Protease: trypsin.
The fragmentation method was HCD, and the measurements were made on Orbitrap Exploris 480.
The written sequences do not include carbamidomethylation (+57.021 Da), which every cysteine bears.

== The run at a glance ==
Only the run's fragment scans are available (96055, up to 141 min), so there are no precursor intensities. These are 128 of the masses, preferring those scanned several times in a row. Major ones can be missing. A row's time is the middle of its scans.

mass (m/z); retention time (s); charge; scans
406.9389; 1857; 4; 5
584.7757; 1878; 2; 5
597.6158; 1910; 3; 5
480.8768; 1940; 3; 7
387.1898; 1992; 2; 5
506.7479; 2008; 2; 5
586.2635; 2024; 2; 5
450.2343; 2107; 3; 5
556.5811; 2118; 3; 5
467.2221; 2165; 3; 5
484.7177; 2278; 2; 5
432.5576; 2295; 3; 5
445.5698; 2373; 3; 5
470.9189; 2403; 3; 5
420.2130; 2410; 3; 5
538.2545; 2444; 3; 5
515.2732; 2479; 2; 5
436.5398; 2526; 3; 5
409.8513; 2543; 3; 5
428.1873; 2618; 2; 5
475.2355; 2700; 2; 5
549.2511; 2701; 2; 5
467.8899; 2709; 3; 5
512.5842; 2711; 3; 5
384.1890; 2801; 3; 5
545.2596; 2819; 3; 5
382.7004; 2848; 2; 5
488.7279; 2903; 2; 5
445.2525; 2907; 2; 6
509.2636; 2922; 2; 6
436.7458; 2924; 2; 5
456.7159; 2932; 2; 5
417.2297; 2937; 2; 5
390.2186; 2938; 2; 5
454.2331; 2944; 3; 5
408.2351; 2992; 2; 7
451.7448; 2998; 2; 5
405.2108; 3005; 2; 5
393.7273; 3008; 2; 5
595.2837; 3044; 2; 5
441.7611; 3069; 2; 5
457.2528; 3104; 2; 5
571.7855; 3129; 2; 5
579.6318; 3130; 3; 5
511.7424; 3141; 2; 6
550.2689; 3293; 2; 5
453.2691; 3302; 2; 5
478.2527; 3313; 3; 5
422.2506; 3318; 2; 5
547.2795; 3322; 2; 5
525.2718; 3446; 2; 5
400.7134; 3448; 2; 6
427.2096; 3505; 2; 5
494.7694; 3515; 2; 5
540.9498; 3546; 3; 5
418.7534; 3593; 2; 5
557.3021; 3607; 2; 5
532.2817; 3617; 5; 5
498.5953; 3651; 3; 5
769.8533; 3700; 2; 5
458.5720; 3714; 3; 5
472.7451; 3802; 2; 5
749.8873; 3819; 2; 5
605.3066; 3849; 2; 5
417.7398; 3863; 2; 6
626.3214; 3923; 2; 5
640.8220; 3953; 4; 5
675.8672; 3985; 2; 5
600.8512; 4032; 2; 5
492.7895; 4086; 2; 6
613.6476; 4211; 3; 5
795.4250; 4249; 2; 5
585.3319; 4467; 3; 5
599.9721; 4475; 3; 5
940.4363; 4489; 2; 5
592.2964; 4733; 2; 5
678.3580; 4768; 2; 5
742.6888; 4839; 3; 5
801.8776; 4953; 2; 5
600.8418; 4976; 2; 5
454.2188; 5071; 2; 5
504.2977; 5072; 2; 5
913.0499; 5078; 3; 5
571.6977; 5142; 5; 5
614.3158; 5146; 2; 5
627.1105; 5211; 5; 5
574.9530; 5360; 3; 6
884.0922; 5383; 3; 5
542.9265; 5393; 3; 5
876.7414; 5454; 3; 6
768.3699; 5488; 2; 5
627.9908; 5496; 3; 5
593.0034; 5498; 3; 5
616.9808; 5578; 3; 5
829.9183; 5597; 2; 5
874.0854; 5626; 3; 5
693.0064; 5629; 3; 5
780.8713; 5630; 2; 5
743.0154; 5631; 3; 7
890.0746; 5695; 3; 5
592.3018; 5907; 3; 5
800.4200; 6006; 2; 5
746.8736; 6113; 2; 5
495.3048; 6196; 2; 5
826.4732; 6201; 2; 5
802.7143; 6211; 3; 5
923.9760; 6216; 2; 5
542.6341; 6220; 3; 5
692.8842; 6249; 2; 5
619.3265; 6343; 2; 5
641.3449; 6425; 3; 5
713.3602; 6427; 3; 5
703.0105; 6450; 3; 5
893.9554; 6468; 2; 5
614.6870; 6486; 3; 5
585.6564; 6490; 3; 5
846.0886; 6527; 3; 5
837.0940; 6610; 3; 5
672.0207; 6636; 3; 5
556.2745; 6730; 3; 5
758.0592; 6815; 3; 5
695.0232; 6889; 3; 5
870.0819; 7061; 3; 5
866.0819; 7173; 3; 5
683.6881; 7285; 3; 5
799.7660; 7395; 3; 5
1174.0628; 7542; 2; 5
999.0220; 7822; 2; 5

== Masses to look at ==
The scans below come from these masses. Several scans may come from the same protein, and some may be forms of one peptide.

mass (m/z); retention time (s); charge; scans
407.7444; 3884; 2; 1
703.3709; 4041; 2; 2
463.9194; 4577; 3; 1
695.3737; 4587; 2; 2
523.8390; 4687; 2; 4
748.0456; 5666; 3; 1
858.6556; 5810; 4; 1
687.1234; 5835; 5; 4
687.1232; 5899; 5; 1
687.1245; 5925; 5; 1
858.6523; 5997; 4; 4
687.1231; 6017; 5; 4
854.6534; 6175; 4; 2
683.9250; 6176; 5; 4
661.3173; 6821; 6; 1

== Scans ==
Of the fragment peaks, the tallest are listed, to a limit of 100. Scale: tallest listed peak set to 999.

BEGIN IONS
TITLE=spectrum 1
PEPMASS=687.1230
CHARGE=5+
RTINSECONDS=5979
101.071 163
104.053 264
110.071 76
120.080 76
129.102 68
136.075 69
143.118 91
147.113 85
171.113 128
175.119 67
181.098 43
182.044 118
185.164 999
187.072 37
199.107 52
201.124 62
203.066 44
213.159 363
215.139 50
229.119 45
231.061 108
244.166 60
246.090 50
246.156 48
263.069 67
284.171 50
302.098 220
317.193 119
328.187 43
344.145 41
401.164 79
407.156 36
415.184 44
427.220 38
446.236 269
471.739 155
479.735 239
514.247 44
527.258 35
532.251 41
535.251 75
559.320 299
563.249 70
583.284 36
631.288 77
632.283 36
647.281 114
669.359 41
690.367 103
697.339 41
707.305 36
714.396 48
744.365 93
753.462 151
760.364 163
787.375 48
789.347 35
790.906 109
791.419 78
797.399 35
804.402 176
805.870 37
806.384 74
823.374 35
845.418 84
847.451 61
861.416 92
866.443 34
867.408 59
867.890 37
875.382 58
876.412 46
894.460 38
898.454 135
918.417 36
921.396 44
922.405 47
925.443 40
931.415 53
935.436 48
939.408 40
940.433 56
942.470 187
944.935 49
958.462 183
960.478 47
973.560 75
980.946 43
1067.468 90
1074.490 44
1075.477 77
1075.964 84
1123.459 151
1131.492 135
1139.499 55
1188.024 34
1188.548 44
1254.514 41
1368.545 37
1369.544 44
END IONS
Peaks accounted for:
147.113,y1
284.171,y2
532.251,y4
647.281,y5
760.364,y6
861.416,y7
958.462,y8
479.735,y8^2
980.946,y17^2
940.433,y25^3
213.159,b2
328.187,b3
514.247,b5
898.454,b9
744.365,b21^3
129.102,y1-18
583.284,y5-64
894.460,y8-64
535.251,y9-17^2
185.164,a2
302.098,int. DDA
344.145,int. LDD
401.164,int. DDAV
415.184,int. LDDA
427.220,int. PTLD
101.071,imm Q
104.053,imm M
110.071,imm H
120.080,imm F
136.075,imm Y
Putative peptide: VLDDAVGIDHGFMTTIHSYTGDQPTLDTM[Oxidation]HK (fairly high) or VLDDAVGIDHGFM[Oxidation]TTIHSYTGDQPTLDTMHK (very low)
From: Glyceraldehyde-3-phosphate dehydrogenase (gap, Q1MC35, Rhizobium johnstonii)
Probable second peptide in the scan: YGADGVSGVDSDMNMLEAAR (3+), giving y1 175.119, y2 246.156, y3 317.193, b4 407.156, y4 446.236, y5 559.320, b6 563.249, y7 804.402, b10 921.396, y8 935.436, b12 1123.459

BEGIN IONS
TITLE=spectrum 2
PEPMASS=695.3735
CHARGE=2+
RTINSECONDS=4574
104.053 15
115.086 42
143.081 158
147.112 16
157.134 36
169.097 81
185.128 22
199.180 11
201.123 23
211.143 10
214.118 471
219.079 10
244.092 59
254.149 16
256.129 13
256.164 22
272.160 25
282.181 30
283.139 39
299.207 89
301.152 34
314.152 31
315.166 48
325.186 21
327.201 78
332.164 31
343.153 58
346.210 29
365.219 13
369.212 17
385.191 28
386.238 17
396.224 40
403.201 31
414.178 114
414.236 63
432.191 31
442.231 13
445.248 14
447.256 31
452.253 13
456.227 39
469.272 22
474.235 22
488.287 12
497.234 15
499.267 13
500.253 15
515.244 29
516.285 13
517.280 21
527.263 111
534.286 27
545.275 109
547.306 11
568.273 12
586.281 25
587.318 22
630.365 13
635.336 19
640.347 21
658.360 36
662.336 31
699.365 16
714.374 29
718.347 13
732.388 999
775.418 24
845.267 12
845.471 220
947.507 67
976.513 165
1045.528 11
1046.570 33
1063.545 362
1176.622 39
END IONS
Peaks accounted for:
147.112,y1
346.210,y4
447.256,y5
534.286,y6
635.336,y7
732.388,y8
845.471,y9
976.513,y10
1063.545,y11
1176.622,y12
143.081,b2
214.118,b3
327.201,b4
414.236,b5
545.275,b6
658.360,b7
201.123,y2-17
272.160,y3-17
714.374,y8-18
1045.528,y11-18
396.224,b5-18
527.263,b6-18
640.347,b7-18
115.086,a2
299.207,a4
386.238,a5
517.280,a6
630.365,a7
157.134,int. AL-28
185.128,int. AL
211.143,int. IP
219.079,int. SM
256.164,int. AAL
301.152,int. TGAA
314.152,int. LSM-18
332.164,int. LSM
403.201,int. ALSM
445.248,int. LSMI
515.244,int. PTSTGA
104.053,imm M
Putative peptide: AAALSMIPTSTGAAK (high)
From: Glyceraldehyde-3-phosphate dehydrogenase (gap, Q1MC35, Rhizobium johnstonii)

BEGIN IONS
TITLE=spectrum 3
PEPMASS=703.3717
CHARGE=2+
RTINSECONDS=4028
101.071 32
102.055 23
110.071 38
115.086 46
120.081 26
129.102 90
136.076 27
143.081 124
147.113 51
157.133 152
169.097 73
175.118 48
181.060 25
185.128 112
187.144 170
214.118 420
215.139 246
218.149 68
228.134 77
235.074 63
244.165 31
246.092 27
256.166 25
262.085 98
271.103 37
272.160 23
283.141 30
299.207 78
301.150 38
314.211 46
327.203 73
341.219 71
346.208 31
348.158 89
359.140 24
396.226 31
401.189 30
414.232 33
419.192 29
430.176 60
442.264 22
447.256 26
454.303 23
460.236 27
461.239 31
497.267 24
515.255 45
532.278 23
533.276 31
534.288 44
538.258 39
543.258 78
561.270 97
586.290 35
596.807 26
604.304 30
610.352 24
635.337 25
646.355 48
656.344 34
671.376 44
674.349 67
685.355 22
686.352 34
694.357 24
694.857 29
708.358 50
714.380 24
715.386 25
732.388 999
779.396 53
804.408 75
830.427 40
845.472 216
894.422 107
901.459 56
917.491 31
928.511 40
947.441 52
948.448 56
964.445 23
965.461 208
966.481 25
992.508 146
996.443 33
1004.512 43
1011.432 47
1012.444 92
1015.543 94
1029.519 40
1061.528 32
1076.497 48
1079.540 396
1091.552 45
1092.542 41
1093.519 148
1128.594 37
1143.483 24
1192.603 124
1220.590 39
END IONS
Compared with scan 2, this peptide measures about 16.00 Da heavier. Shared peaks include scan 2's b5, y1, y4, y5, y6, y7, y8 and y9. Shifted by that mass: scan 2's b6 to 561.270, b7 to 674.349, y10 to 992.508, y11 to 1079.540.
Peaks accounted for:
147.113,y1
218.149,y2
346.208,y4
447.256,y5
534.288,y6
635.337,y7
732.388,y8
845.472,y9
992.508,y10
1079.540,y11
143.081,b2
214.118,b3
327.203,b4
414.232,b5
561.270,b6
674.349,b7
129.102,y1-18
272.160,y3-17
714.380,y8-18
928.511,y10-64
1015.543,y11-64
1061.528,y11-18
396.226,b5-18
543.258,b6-18
610.352,b7-64
656.344,b7-18
115.086,a2
299.207,a4
533.276,a6
646.355,a7
671.376,p-64^2
694.857,p-17^2
157.133,int. AL-28
185.128,int. AL
235.074,int. SM[Oxidation]
256.166,int. AAL
301.150,int. TGAA
348.158,int. LSM[Oxidation]
461.239,int. LSM[Oxidation]I
Putative peptide: AAALSM[Oxidation]IPTSTGAAK (high)
From: Glyceraldehyde-3-phosphate dehydrogenase (gap, Q1MC35, Rhizobium johnstonii)

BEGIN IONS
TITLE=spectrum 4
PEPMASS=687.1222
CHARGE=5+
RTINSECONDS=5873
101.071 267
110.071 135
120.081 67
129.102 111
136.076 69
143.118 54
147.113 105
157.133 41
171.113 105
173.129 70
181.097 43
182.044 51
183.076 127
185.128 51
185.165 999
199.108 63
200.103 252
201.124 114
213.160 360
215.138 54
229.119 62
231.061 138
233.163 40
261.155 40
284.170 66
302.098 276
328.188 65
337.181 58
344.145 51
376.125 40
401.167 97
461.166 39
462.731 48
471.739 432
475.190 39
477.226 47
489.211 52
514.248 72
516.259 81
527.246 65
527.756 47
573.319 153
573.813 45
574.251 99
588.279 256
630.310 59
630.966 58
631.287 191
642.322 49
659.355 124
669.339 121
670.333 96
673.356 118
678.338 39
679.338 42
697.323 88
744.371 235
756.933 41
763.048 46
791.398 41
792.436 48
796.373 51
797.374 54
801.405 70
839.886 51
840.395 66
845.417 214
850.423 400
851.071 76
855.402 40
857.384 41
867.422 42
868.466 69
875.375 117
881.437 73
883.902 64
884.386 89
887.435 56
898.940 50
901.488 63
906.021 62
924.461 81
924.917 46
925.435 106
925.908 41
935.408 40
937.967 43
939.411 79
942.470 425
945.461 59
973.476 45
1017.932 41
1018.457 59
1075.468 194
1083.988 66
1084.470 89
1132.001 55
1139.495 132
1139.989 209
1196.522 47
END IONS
Same precursor as scan 1, but 2 min earlier. A modification may sit on another residue here, which would move the fragments between the two sites. The peaks in common include that scan's b2, b3, b5, y1 and y2.
Peaks accounted for:
147.113,y1
284.170,y2
516.259,y4
631.287,y5
744.371,y6
845.417,y7
942.470,y8
471.739,y8^2
213.160,b2
328.188,b3
514.248,b5
129.102,y1-18
924.461,y8-18
462.731,y8-18^2
857.384,y15-17^2
185.165,a2
302.098,int. DDA
344.145,int. LDD
401.167,int. DDAV
489.211,int. HSYT
101.071,imm Q
110.071,imm H
120.081,imm F
136.076,imm Y
Putative peptide: VLDDAVGIDHGFM[Oxidation]TTIHSYTGDQPTLDTMHK (fairly high)
From: Glyceraldehyde-3-phosphate dehydrogenase (gap, Q1MC35, Rhizobium johnstonii)

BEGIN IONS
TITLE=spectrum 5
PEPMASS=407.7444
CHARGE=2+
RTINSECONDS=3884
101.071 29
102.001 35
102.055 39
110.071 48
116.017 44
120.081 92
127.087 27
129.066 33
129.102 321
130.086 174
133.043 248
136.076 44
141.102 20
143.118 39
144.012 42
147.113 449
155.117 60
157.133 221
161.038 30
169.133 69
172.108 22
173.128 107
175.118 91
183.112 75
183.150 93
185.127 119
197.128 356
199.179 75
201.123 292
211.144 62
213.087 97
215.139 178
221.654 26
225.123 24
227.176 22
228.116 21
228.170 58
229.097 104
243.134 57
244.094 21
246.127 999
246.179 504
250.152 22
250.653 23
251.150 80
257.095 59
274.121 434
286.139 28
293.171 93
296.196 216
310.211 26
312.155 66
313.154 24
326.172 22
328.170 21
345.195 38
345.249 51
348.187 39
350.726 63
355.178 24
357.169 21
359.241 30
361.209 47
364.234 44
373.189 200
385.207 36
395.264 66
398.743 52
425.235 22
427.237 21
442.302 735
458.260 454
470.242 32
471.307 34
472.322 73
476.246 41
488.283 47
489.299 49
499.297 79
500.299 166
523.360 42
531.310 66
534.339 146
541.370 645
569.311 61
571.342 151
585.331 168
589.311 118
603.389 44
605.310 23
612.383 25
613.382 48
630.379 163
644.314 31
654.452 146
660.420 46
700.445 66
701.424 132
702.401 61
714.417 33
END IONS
Peaks accounted for:
147.113,y1
246.179,y2
345.249,y3
442.302,y4
221.654,y4^2
541.370,y5
654.452,y6
274.121,b2
373.189,b3
470.242,b4
569.311,b5
129.102,y1-18
130.086,y1-17
228.170,y2-18
355.178,b3-18
133.043,a1
246.127,a2
345.195,a3
398.743,p-18^2
169.133,int. VP-28
197.128,int. VP
296.196,int. VPV
310.211,int. LVP
395.264,int. VPVV
Putative peptide: CLVPVVK (high)
From: Glyceraldehyde-3-phosphate dehydrogenase (gap, Q1MC35, Rhizobium johnstonii)

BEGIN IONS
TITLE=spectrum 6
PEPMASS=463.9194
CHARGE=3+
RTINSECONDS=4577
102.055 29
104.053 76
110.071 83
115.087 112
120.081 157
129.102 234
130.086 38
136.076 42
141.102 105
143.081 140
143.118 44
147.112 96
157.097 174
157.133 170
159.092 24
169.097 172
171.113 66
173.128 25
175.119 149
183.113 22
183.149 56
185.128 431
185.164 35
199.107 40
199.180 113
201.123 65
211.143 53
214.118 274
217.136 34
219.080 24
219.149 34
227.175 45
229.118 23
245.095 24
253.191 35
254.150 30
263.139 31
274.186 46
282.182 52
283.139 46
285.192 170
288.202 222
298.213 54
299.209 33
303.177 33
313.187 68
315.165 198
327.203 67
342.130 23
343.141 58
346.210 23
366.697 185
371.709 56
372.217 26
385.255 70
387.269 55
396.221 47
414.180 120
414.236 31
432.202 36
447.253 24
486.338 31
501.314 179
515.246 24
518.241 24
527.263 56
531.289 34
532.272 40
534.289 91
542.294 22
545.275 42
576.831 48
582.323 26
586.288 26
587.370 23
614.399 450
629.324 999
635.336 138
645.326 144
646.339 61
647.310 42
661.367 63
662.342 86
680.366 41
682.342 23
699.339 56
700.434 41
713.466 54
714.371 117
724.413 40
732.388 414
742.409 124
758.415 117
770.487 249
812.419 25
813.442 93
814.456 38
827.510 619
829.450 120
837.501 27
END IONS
Same neutral mass as scan 2, at another charge and at about the same time. Recurring here: scan 2's b5, b6, y1, y4, y5, y6, y7 and y8.
Peaks accounted for:
147.112,y1
346.210,y4
447.253,y5
534.289,y6
635.336,y7
732.388,y8
366.697,y8^2
532.272,y11^2
143.081,b2
214.118,b3
327.203,b4
414.236,b5
545.275,b6
129.102,y1-18
130.086,y1-17
201.123,y2-17
714.371,y8-18
396.221,b5-18
527.263,b6-18
115.087,a2
299.209,a4
515.246,int. PTSTGA
104.053,imm M
Putative peptide: AAALSMIPTSTGAAK (high)
From: Glyceraldehyde-3-phosphate dehydrogenase (gap, Q1MC35, Rhizobium johnstonii)
Probable second peptide in the scan: VGGVLNIVR (2+), giving b2 157.097, y1 175.119, y2 274.186, b4 313.187, y3 387.269, y4 501.314, y5 614.399, y6 713.466, y7 770.487, y8 827.510

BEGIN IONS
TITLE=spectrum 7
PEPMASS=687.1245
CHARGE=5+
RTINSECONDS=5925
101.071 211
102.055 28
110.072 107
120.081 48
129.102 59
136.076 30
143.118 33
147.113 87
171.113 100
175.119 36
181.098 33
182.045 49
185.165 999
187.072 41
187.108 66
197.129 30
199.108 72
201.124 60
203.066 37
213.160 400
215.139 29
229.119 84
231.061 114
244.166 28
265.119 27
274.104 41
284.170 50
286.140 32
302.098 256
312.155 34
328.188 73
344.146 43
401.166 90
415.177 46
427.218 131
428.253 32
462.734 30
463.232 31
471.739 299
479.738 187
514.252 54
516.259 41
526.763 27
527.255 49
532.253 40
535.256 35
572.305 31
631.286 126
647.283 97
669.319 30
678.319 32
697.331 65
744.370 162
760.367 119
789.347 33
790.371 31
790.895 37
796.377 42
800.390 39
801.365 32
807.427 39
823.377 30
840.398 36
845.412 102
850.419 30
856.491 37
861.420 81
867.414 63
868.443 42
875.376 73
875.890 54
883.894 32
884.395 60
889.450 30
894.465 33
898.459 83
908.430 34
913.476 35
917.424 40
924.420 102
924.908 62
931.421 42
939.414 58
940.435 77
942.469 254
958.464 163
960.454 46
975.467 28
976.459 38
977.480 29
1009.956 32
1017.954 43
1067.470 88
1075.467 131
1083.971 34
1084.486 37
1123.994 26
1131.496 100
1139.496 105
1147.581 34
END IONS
Same precursor as scan 1. Shared peaks include scan 1's y2, y4, y5, y6, y7, y8, y8^2 and y25^3.
Peaks accounted for:
147.113,y1
284.170,y2
532.253,y4
647.283,y5
760.367,y6
861.420,y7
958.464,y8
479.738,y8^2
940.435,y25^3
213.160,b2
328.188,b3
514.252,b5
898.459,b9
129.102,y1-18
894.465,y8-64
535.256,y9-17^2
185.165,a2
274.104,int. TGD
286.140,int. DAV
302.098,int. DDA
344.146,int. LDD
401.166,int. DDAV
427.218,int. PTLD
101.071,imm Q
110.072,imm H
120.081,imm F
136.076,imm Y
Putative peptide: VLDDAVGIDHGFMTTIHSYTGDQPTLDTM[Oxidation]HK (low) or VLDDAVGIDHGFM[Oxidation]TTIHSYTGDQPTLDTMHK (very low)
From: Glyceraldehyde-3-phosphate dehydrogenase (gap, Q1MC35, Rhizobium johnstonii)

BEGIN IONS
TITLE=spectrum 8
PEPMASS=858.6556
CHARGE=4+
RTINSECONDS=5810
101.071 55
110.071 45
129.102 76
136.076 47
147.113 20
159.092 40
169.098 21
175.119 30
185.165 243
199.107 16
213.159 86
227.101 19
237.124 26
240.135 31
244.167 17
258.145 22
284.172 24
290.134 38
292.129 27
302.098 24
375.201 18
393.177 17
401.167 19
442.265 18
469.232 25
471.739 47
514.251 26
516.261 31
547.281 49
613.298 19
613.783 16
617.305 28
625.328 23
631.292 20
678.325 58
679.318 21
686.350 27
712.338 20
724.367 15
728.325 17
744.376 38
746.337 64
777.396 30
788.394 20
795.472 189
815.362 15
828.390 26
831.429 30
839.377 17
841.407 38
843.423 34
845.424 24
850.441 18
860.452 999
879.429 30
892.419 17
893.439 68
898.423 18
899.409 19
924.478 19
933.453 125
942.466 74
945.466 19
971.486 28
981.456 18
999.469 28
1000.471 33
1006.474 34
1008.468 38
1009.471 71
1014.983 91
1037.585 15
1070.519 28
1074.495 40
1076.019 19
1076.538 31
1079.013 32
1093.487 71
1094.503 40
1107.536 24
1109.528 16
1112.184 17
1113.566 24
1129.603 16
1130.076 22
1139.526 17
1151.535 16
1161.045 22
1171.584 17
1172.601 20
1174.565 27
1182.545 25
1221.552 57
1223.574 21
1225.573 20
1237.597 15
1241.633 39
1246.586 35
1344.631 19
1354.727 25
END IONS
The same neutral mass as scan 1, at another charge, but 3 min earlier. A modification may sit on another residue here, which would move the fragments between the two sites. The peaks in common include that scan's b2, b5, y1 and y2.
Peaks accounted for:
147.113,y1
284.172,y2
516.261,y4
631.292,y5
744.376,y6
845.424,y7
942.466,y8
471.739,y8^2
1070.519,y9
213.159,b2
514.251,b5
1344.631,b25^2
1006.474,b28^3
129.102,y1-18
828.390,y7-17
924.478,y8-18
1225.573,y11-17
1014.983,y18-17^2
185.165,a2
302.098,int. DDA
401.167,int. DDAV
101.071,imm Q
110.071,imm H
136.076,imm Y
Putative peptide: VLDDAVGIDHGFM[Oxidation]TTIHSYTGDQPTLDTMHK (fairly high)
From: Glyceraldehyde-3-phosphate dehydrogenase (gap, Q1MC35, Rhizobium johnstonii)
Probable second peptide in the scan: WMSLVKPAAEQIQSNDVMTAAER (3+), giving y1 175.119, y3 375.201, y5 547.281, y6 678.325, y7 777.396, y8 892.419, y11 1221.552, b11 1241.633, b12 1354.727

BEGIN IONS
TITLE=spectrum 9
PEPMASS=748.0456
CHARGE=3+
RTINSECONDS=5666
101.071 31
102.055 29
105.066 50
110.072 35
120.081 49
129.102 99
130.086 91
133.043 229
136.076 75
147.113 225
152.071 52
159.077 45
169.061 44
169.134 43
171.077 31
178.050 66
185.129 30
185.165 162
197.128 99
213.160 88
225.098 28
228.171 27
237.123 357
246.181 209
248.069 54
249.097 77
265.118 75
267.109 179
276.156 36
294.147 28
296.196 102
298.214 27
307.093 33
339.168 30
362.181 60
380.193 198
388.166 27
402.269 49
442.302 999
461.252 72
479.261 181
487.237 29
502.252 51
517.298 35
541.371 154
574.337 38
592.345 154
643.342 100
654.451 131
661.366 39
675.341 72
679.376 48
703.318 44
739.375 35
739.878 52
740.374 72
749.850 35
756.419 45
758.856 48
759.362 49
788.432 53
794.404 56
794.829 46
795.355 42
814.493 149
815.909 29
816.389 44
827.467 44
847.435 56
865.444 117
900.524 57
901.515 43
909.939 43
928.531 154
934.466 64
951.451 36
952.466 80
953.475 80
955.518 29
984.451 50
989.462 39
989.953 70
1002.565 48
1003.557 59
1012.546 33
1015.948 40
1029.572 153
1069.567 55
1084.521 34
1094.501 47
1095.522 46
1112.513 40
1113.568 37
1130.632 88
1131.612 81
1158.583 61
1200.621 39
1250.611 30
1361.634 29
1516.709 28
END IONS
Relative to scan 5, the neutral mass is about 1427.64 Da heavier. The peaks in common include that scan's y1, y2, y4, y5 and y6.
Peaks accounted for:
147.113,y1
246.181,y2
442.302,y4
541.371,y5
654.451,y6
814.493,y7
928.531,y8
1029.572,y9
1130.632,y10
267.109,b2
380.193,b3
479.261,b4
592.345,b5
679.376,b6
794.404,b7
865.444,b8
952.466,b9
1112.513,b10
129.102,y1-18
130.086,y1-17
228.171,y2-18
1012.546,y9-17
249.097,b2-18
362.181,b3-18
461.252,b4-18
574.337,b5-18
661.366,b6-18
847.435,b8-18
934.466,b9-18
1094.501,b10-18
102.055,a1
159.077,int. AS
169.134,int. VP-28
185.165,int. LV-28
197.128,int. VP
213.160,int. LV
248.069,int. SC
296.196,int. VPV
388.166,int. NCL
487.237,int. NCLV
110.072,imm H
133.043,imm C(cam)
953.475,b9 M+1
Putative peptide: EHLVISN[Deamidated]ASCTTNCLVPVVK (high)
From: Glyceraldehyde-3-phosphate dehydrogenase (gap, Q1MC35, Rhizobium johnstonii)

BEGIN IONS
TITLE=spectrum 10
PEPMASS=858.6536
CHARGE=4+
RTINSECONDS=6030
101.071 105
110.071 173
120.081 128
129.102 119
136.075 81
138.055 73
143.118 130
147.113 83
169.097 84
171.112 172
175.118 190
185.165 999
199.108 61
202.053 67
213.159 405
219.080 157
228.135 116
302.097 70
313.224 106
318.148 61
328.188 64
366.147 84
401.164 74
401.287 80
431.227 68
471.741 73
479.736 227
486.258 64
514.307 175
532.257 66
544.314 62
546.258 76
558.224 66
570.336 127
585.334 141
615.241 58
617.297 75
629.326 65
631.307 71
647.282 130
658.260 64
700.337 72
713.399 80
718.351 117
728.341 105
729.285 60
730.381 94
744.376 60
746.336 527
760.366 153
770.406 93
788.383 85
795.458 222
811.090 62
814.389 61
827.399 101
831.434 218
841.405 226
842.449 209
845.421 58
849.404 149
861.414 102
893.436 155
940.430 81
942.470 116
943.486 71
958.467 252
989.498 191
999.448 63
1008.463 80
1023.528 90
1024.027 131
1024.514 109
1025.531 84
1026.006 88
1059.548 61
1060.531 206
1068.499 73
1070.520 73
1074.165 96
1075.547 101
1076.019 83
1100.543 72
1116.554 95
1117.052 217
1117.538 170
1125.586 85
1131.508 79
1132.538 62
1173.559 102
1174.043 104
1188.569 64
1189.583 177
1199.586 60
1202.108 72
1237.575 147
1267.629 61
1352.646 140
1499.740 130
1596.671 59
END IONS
Same neutral mass as scan 1, in a different charge state. The peaks in common include that scan's y1, y4, y5, y6, y7, y8, y8^2 and y25^3.
Peaks accounted for:
147.113,y1
532.257,y4
647.282,y5
760.366,y6
861.414,y7
958.467,y8
479.736,y8^2
940.430,y25^3
213.159,b2
328.188,b3
1237.575,b23^2
129.102,y1-18
185.165,a2
228.135,int. AVG
302.097,int. DDA
401.164,int. DDAV
101.071,imm Q
110.071,imm H
120.081,imm F
136.075,imm Y
Putative peptide: VLDDAVGIDHGFMTTIHSYTGDQPTLDTM[Oxidation]HK (fairly high)
From: Glyceraldehyde-3-phosphate dehydrogenase (gap, Q1MC35, Rhizobium johnstonii)

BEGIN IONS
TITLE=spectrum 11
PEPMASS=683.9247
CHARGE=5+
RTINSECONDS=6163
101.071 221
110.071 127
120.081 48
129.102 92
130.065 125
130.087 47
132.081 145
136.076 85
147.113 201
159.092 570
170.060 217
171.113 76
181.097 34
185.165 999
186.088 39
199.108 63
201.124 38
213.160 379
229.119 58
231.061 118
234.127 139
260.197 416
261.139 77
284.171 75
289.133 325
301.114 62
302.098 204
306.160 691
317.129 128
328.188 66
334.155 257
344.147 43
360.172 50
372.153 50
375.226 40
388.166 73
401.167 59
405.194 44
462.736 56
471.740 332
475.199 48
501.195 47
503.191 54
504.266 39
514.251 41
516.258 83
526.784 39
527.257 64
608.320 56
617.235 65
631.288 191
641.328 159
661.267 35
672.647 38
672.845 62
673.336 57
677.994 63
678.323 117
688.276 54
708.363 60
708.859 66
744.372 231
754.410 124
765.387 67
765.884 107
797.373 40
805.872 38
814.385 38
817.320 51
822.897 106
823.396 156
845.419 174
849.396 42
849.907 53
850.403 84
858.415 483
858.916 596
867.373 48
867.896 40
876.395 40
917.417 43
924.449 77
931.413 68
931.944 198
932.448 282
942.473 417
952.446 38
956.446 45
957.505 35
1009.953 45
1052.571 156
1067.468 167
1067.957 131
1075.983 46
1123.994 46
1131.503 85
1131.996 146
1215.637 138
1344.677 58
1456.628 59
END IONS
Compared with scan 4, the neutral mass is about 15.99 Da lighter. Shared peaks include that scan's y1, y2, y4, y5, y6, y7, y8 and y8^2.
Peaks accounted for:
147.113,y1
284.171,y2
516.258,y4
631.288,y5
744.372,y6
845.419,y7
942.473,y8
471.740,y8^2
797.373,y14^2
213.160,b2
328.188,b3
514.251,b5
129.102,y1-18
130.087,y1-17
462.736,y8-18^2
527.257,y9-17^2
185.165,a2
301.114,int. GDQ
302.098,int. DDA
344.147,int. LDD
401.167,int. DDAV
101.071,imm Q
110.071,imm H
120.081,imm F
136.076,imm Y
Putative peptide: VLDDAVGIDHGFMTTIHSYTGDQPTLDTMHK (fairly high)
From: Glyceraldehyde-3-phosphate dehydrogenase (gap, Q1MC35, Rhizobium johnstonii)
Probable second peptide in the scan: WFADNAEYGQLLHEDLK (3+), giving y2 260.197, b2 334.155, y3 375.226, b3 405.194, y4 504.266, y5 641.328, y6 754.410, y9 1052.571, y10 1215.637, y11 1344.677

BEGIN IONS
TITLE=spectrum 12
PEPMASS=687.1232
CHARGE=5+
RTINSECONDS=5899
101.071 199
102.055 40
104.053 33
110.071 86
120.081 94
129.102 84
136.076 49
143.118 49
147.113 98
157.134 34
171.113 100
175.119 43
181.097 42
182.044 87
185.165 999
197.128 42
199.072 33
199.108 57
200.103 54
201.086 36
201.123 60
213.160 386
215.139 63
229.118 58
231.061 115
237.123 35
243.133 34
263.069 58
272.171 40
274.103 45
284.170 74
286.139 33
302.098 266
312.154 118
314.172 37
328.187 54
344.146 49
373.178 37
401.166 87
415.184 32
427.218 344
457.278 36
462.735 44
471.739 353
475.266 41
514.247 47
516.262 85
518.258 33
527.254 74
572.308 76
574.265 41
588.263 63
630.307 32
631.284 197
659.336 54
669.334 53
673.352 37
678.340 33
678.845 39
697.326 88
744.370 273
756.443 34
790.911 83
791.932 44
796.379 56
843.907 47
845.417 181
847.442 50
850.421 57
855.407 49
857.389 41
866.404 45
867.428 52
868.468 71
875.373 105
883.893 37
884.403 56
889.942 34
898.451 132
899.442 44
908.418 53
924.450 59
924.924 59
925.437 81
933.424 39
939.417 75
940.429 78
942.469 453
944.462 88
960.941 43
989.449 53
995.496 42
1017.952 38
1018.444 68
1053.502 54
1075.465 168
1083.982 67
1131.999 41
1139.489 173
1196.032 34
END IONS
The same precursor as scan 1. A modification may sit on another residue here, which would move the fragments between the two sites. Recurring here: scan 1's b2, b3, b5, b9, y1, y2 and y25^3.
Peaks accounted for:
147.113,y1
284.170,y2
516.262,y4
631.284,y5
744.370,y6
845.417,y7
942.469,y8
471.739,y8^2
940.429,y25^3
213.160,b2
328.187,b3
514.247,b5
898.451,b9
518.258,b10^2
129.102,y1-18
925.437,y8-17
462.735,y8-18^2
1053.502,y9-17
527.254,y9-17^2
185.165,a2
143.118,int. AV-28
171.113,int. AV
181.097,int. PT-18
197.128,int. TI-18
199.108,int. PT
201.123,int. LD-28
215.139,int. TI
229.118,int. LD
231.061,int. DD
274.103,int. TGD
286.139,int. DAV
302.098,int. DDA
344.146,int. LDD
401.166,int. DDAV
415.184,int. LDDA
427.218,int. PTLD
101.071,imm Q
104.053,imm M
110.071,imm H
120.081,imm F
136.076,imm Y
Putative peptide: VLDDAVGIDHGFM[Oxidation]TTIHSYTGDQPTLDTMHK (fairly high)
From: Glyceraldehyde-3-phosphate dehydrogenase (gap, Q1MC35, Rhizobium johnstonii)

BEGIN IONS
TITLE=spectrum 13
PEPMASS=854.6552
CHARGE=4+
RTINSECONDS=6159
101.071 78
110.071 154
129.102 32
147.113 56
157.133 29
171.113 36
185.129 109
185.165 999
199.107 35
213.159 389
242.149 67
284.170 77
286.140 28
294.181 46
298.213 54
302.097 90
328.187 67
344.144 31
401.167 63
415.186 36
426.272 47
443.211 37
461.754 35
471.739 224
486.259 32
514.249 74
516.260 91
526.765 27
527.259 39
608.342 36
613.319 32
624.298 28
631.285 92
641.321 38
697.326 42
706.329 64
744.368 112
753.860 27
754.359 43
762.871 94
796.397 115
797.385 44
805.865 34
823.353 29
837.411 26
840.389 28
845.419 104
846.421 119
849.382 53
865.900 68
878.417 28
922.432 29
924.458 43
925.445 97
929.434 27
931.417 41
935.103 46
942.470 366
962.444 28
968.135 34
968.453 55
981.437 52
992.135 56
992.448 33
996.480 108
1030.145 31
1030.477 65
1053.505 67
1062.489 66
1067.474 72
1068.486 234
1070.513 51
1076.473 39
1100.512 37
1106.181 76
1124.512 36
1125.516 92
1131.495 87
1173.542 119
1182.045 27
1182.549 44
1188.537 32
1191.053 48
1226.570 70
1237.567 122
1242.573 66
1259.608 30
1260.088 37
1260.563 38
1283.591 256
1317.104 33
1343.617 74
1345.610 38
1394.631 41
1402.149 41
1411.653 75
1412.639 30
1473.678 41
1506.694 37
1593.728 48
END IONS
The same neutral mass as scan 11, in a different charge state and at about the same time. Recurring here: that scan's y1, y2, y4, y5, y6, y7, y8 and y8^2.
Peaks accounted for:
147.113,y1
284.170,y2
516.260,y4
631.285,y5
744.368,y6
845.419,y7
942.470,y8
471.739,y8^2
1070.513,y9
1242.573,y11
1343.617,y12
1506.694,y13
753.860,y13^2
1593.728,y14
865.900,y15^2
922.432,y16^2
1191.053,y21^2
1317.104,y23^2
1402.149,y25^2
935.103,y25^3
968.135,y26^3
1030.145,y28^3
1068.486,y29^3
1106.181,y30^3
213.159,b2
328.187,b3
443.211,b4
514.249,b5
613.319,b6
1173.542,b22^2
1237.567,b23^2
129.102,y1-18
924.458,y8-18
925.445,y8-17
1053.505,y9-17
526.765,y9-18^2
527.259,y9-17^2
1182.045,y21-18^2
1182.549,y21-17^2
185.165,a2
486.259,a5
171.113,int. AV
199.107,int. PT
286.140,int. DAV
302.097,int. DDA
344.144,int. LDD
401.167,int. DDAV
415.186,int. LDDA
101.071,imm Q
110.071,imm H
754.359,y13^2 M+1
1030.477,y28^3 M+1
Putative peptide: VLDDAVGIDHGFMTTIHSYTGDQPTLDTMHK (high)
From: Glyceraldehyde-3-phosphate dehydrogenase (gap, Q1MC35, Rhizobium johnstonii)
Probable second peptide in the scan: IALQGTEAEGMSNLFK (2+), giving b2 185.129, y2 294.181, b3 298.213, b4 426.272, y5 608.342, y7 796.397, y9 996.480, y11 1226.570, y12 1283.591, y13 1411.653

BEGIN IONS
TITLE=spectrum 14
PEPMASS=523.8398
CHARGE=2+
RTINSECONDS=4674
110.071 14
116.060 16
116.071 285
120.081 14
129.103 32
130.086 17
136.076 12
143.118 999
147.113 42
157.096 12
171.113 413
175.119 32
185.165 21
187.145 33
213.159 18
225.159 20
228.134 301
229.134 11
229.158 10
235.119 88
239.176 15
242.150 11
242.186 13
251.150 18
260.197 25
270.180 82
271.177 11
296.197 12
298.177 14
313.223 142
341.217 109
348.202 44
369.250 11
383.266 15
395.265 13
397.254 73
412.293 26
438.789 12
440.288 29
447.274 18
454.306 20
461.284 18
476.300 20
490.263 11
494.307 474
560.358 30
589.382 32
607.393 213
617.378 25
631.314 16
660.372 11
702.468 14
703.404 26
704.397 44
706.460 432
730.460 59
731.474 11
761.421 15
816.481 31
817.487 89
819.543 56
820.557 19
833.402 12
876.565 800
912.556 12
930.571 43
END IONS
Peaks accounted for:
147.113,y1
260.197,y2
397.254,y3
494.307,y4
607.393,y5
706.460,y6
819.543,y7
876.565,y8
438.789,y8^2
171.113,b2
228.134,b3
341.217,b4
440.288,b5
129.103,y1-18
130.086,y1-17
242.186,y2-18
476.300,y4-18
143.118,a2
313.223,a4
412.293,a5
157.096,int. VG
185.165,int. LV-28
213.159,int. LV
235.119,int. PH
251.150,int. HL
270.180,int. VGL
348.202,int. LPH
369.250,int. VGLV
383.266,int. GLVL
447.274,int. VLPH
461.284,int. LPHL
110.071,imm H
Putative peptide: AVGLVLPHLK (high)
From: Glyceraldehyde-3-phosphate dehydrogenase (gap, Q1MC35, Rhizobium johnstonii)

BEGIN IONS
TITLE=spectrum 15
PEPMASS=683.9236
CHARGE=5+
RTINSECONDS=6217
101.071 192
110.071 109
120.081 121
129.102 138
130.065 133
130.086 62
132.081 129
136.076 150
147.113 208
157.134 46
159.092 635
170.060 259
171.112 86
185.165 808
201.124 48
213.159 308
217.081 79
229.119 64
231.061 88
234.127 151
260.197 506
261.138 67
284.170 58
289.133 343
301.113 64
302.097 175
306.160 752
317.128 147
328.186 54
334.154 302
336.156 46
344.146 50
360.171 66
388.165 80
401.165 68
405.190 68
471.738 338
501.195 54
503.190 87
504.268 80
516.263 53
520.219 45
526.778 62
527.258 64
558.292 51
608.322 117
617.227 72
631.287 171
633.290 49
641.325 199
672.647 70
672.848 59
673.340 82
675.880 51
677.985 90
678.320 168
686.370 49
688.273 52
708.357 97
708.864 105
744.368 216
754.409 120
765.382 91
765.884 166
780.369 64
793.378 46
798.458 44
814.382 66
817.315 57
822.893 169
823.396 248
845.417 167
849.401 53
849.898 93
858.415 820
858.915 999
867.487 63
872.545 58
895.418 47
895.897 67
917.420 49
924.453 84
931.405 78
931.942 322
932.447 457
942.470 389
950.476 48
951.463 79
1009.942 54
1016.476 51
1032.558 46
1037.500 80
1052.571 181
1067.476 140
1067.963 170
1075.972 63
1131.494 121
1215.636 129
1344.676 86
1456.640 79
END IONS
The same precursor as scan 11. Recurring here: scan 11's y1, y2, y4, y5, y6, y7, y8 and y8^2.
Peaks accounted for:
147.113,y1
284.170,y2
516.263,y4
631.287,y5
744.368,y6
845.417,y7
942.470,y8
471.738,y8^2
213.159,b2
328.186,b3
129.102,y1-18
130.086,y1-17
924.453,y8-18
527.258,y9-17^2
185.165,a2
301.113,int. GDQ
302.097,int. DDA
344.146,int. LDD
401.165,int. DDAV
101.071,imm Q
110.071,imm H
120.081,imm F
136.076,imm Y
Putative peptide: VLDDAVGIDHGFMTTIHSYTGDQPTLDTMHK (fairly high)
From: Glyceraldehyde-3-phosphate dehydrogenase (gap, Q1MC35, Rhizobium johnstonii)
Probable second peptide in the scan: WFADNAEYGQLLHEDLK (3+), giving y2 260.197, b2 334.154, b3 405.190, y4 504.268, b4 520.219, y5 641.325, y6 754.409, y7 867.487, y9 1052.571, y10 1215.636, y11 1344.676

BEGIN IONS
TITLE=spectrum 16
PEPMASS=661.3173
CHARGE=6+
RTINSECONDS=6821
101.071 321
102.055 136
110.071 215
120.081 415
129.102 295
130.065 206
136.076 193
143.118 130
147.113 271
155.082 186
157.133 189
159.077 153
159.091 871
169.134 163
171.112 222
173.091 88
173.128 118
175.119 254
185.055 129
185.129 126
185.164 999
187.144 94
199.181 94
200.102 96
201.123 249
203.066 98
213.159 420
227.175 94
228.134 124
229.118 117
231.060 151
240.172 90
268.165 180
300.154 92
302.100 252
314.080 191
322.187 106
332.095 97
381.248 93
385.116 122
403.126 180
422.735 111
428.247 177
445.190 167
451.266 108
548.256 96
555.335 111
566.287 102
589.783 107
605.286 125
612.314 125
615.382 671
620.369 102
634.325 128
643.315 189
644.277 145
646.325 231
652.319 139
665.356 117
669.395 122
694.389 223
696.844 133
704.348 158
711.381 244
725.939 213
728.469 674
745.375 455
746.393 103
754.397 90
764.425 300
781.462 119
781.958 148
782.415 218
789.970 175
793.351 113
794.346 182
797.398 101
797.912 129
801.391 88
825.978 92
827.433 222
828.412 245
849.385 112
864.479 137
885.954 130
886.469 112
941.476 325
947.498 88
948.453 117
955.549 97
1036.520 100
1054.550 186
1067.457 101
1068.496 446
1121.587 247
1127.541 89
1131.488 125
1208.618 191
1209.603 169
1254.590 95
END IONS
Relative to scan 13, this peptide measures about 547.27 Da heavier. Recurring here: that scan's b2. Moved by the same mass, divided by the ion's charge: that scan's y1 to 694.389 (y5 here), y8^2 to 745.375 (y12^2 here).
Peaks accounted for:
175.119,y1
451.266,y3
566.287,y4
694.389,y5
589.783,y9^2
646.325,y10^2
696.844,y11^2
745.375,y12^2
213.159,b2
652.319,b7-18
185.164,a2
228.134,int. AVG
302.100,int. DDA
101.071,imm Q
110.071,imm H
120.081,imm F
136.076,imm Y
Putative peptide: VLDDAVGIDHGFMTTIHSYTGDQPTLDTMHKDLYR (fairly high)
From: Glyceraldehyde-3-phosphate dehydrogenase (gap, Q1MC35, Rhizobium johnstonii)
Probable second peptide in the scan: VIHDFVAGNDWIANLAVK (3+), giving y1 147.113, b5 612.314, y6 615.382, b6 711.381, y7 728.469, b7 782.415, b11 1254.590

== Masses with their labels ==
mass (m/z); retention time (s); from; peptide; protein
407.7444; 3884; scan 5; CLVPVVK; gap
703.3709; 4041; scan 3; AAALSM[Oxidation]IPTSTGAAK; gap
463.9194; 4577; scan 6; AAALSMIPTSTGAAK; gap
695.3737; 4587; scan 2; AAALSMIPTSTGAAK; gap
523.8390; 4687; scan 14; AVGLVLPHLK; gap
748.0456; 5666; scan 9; EHLVISN[Deamidated]ASCTTNCLVPVVK; gap
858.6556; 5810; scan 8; VLDDAVGIDHGFM[Oxidation]TTIHSYTGDQPTLDTMHK; gap
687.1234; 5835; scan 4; VLDDAVGIDHGFM[Oxidation]TTIHSYTGDQPTLDTMHK; gap
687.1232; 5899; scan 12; VLDDAVGIDHGFM[Oxidation]TTIHSYTGDQPTLDTMHK; gap
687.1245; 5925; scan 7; VLDDAVGIDHGFMTTIHSYTGDQPTLDTM[Oxidation]HK (site uncertain); gap
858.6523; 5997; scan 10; VLDDAVGIDHGFMTTIHSYTGDQPTLDTM[Oxidation]HK; gap
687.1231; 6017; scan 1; VLDDAVGIDHGFMTTIHSYTGDQPTLDTM[Oxidation]HK (site uncertain); gap
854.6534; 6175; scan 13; VLDDAVGIDHGFMTTIHSYTGDQPTLDTMHK; gap
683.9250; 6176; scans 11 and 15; VLDDAVGIDHGFMTTIHSYTGDQPTLDTMHK; gap
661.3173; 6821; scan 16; VLDDAVGIDHGFMTTIHSYTGDQPTLDTMHKDLYR; gap

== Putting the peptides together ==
- Scans 1, 2, 3, 4, 5, 6, 7, 8, 9, 10, 11, 12, 13, 14, 15 and 16: 6 peptides of Glyceraldehyde-3-phosphate dehydrogenase (gap, Q1MC35, Rhizobium johnstonii). These scans cover residues 145-199 and 202-226 of its 336 residues.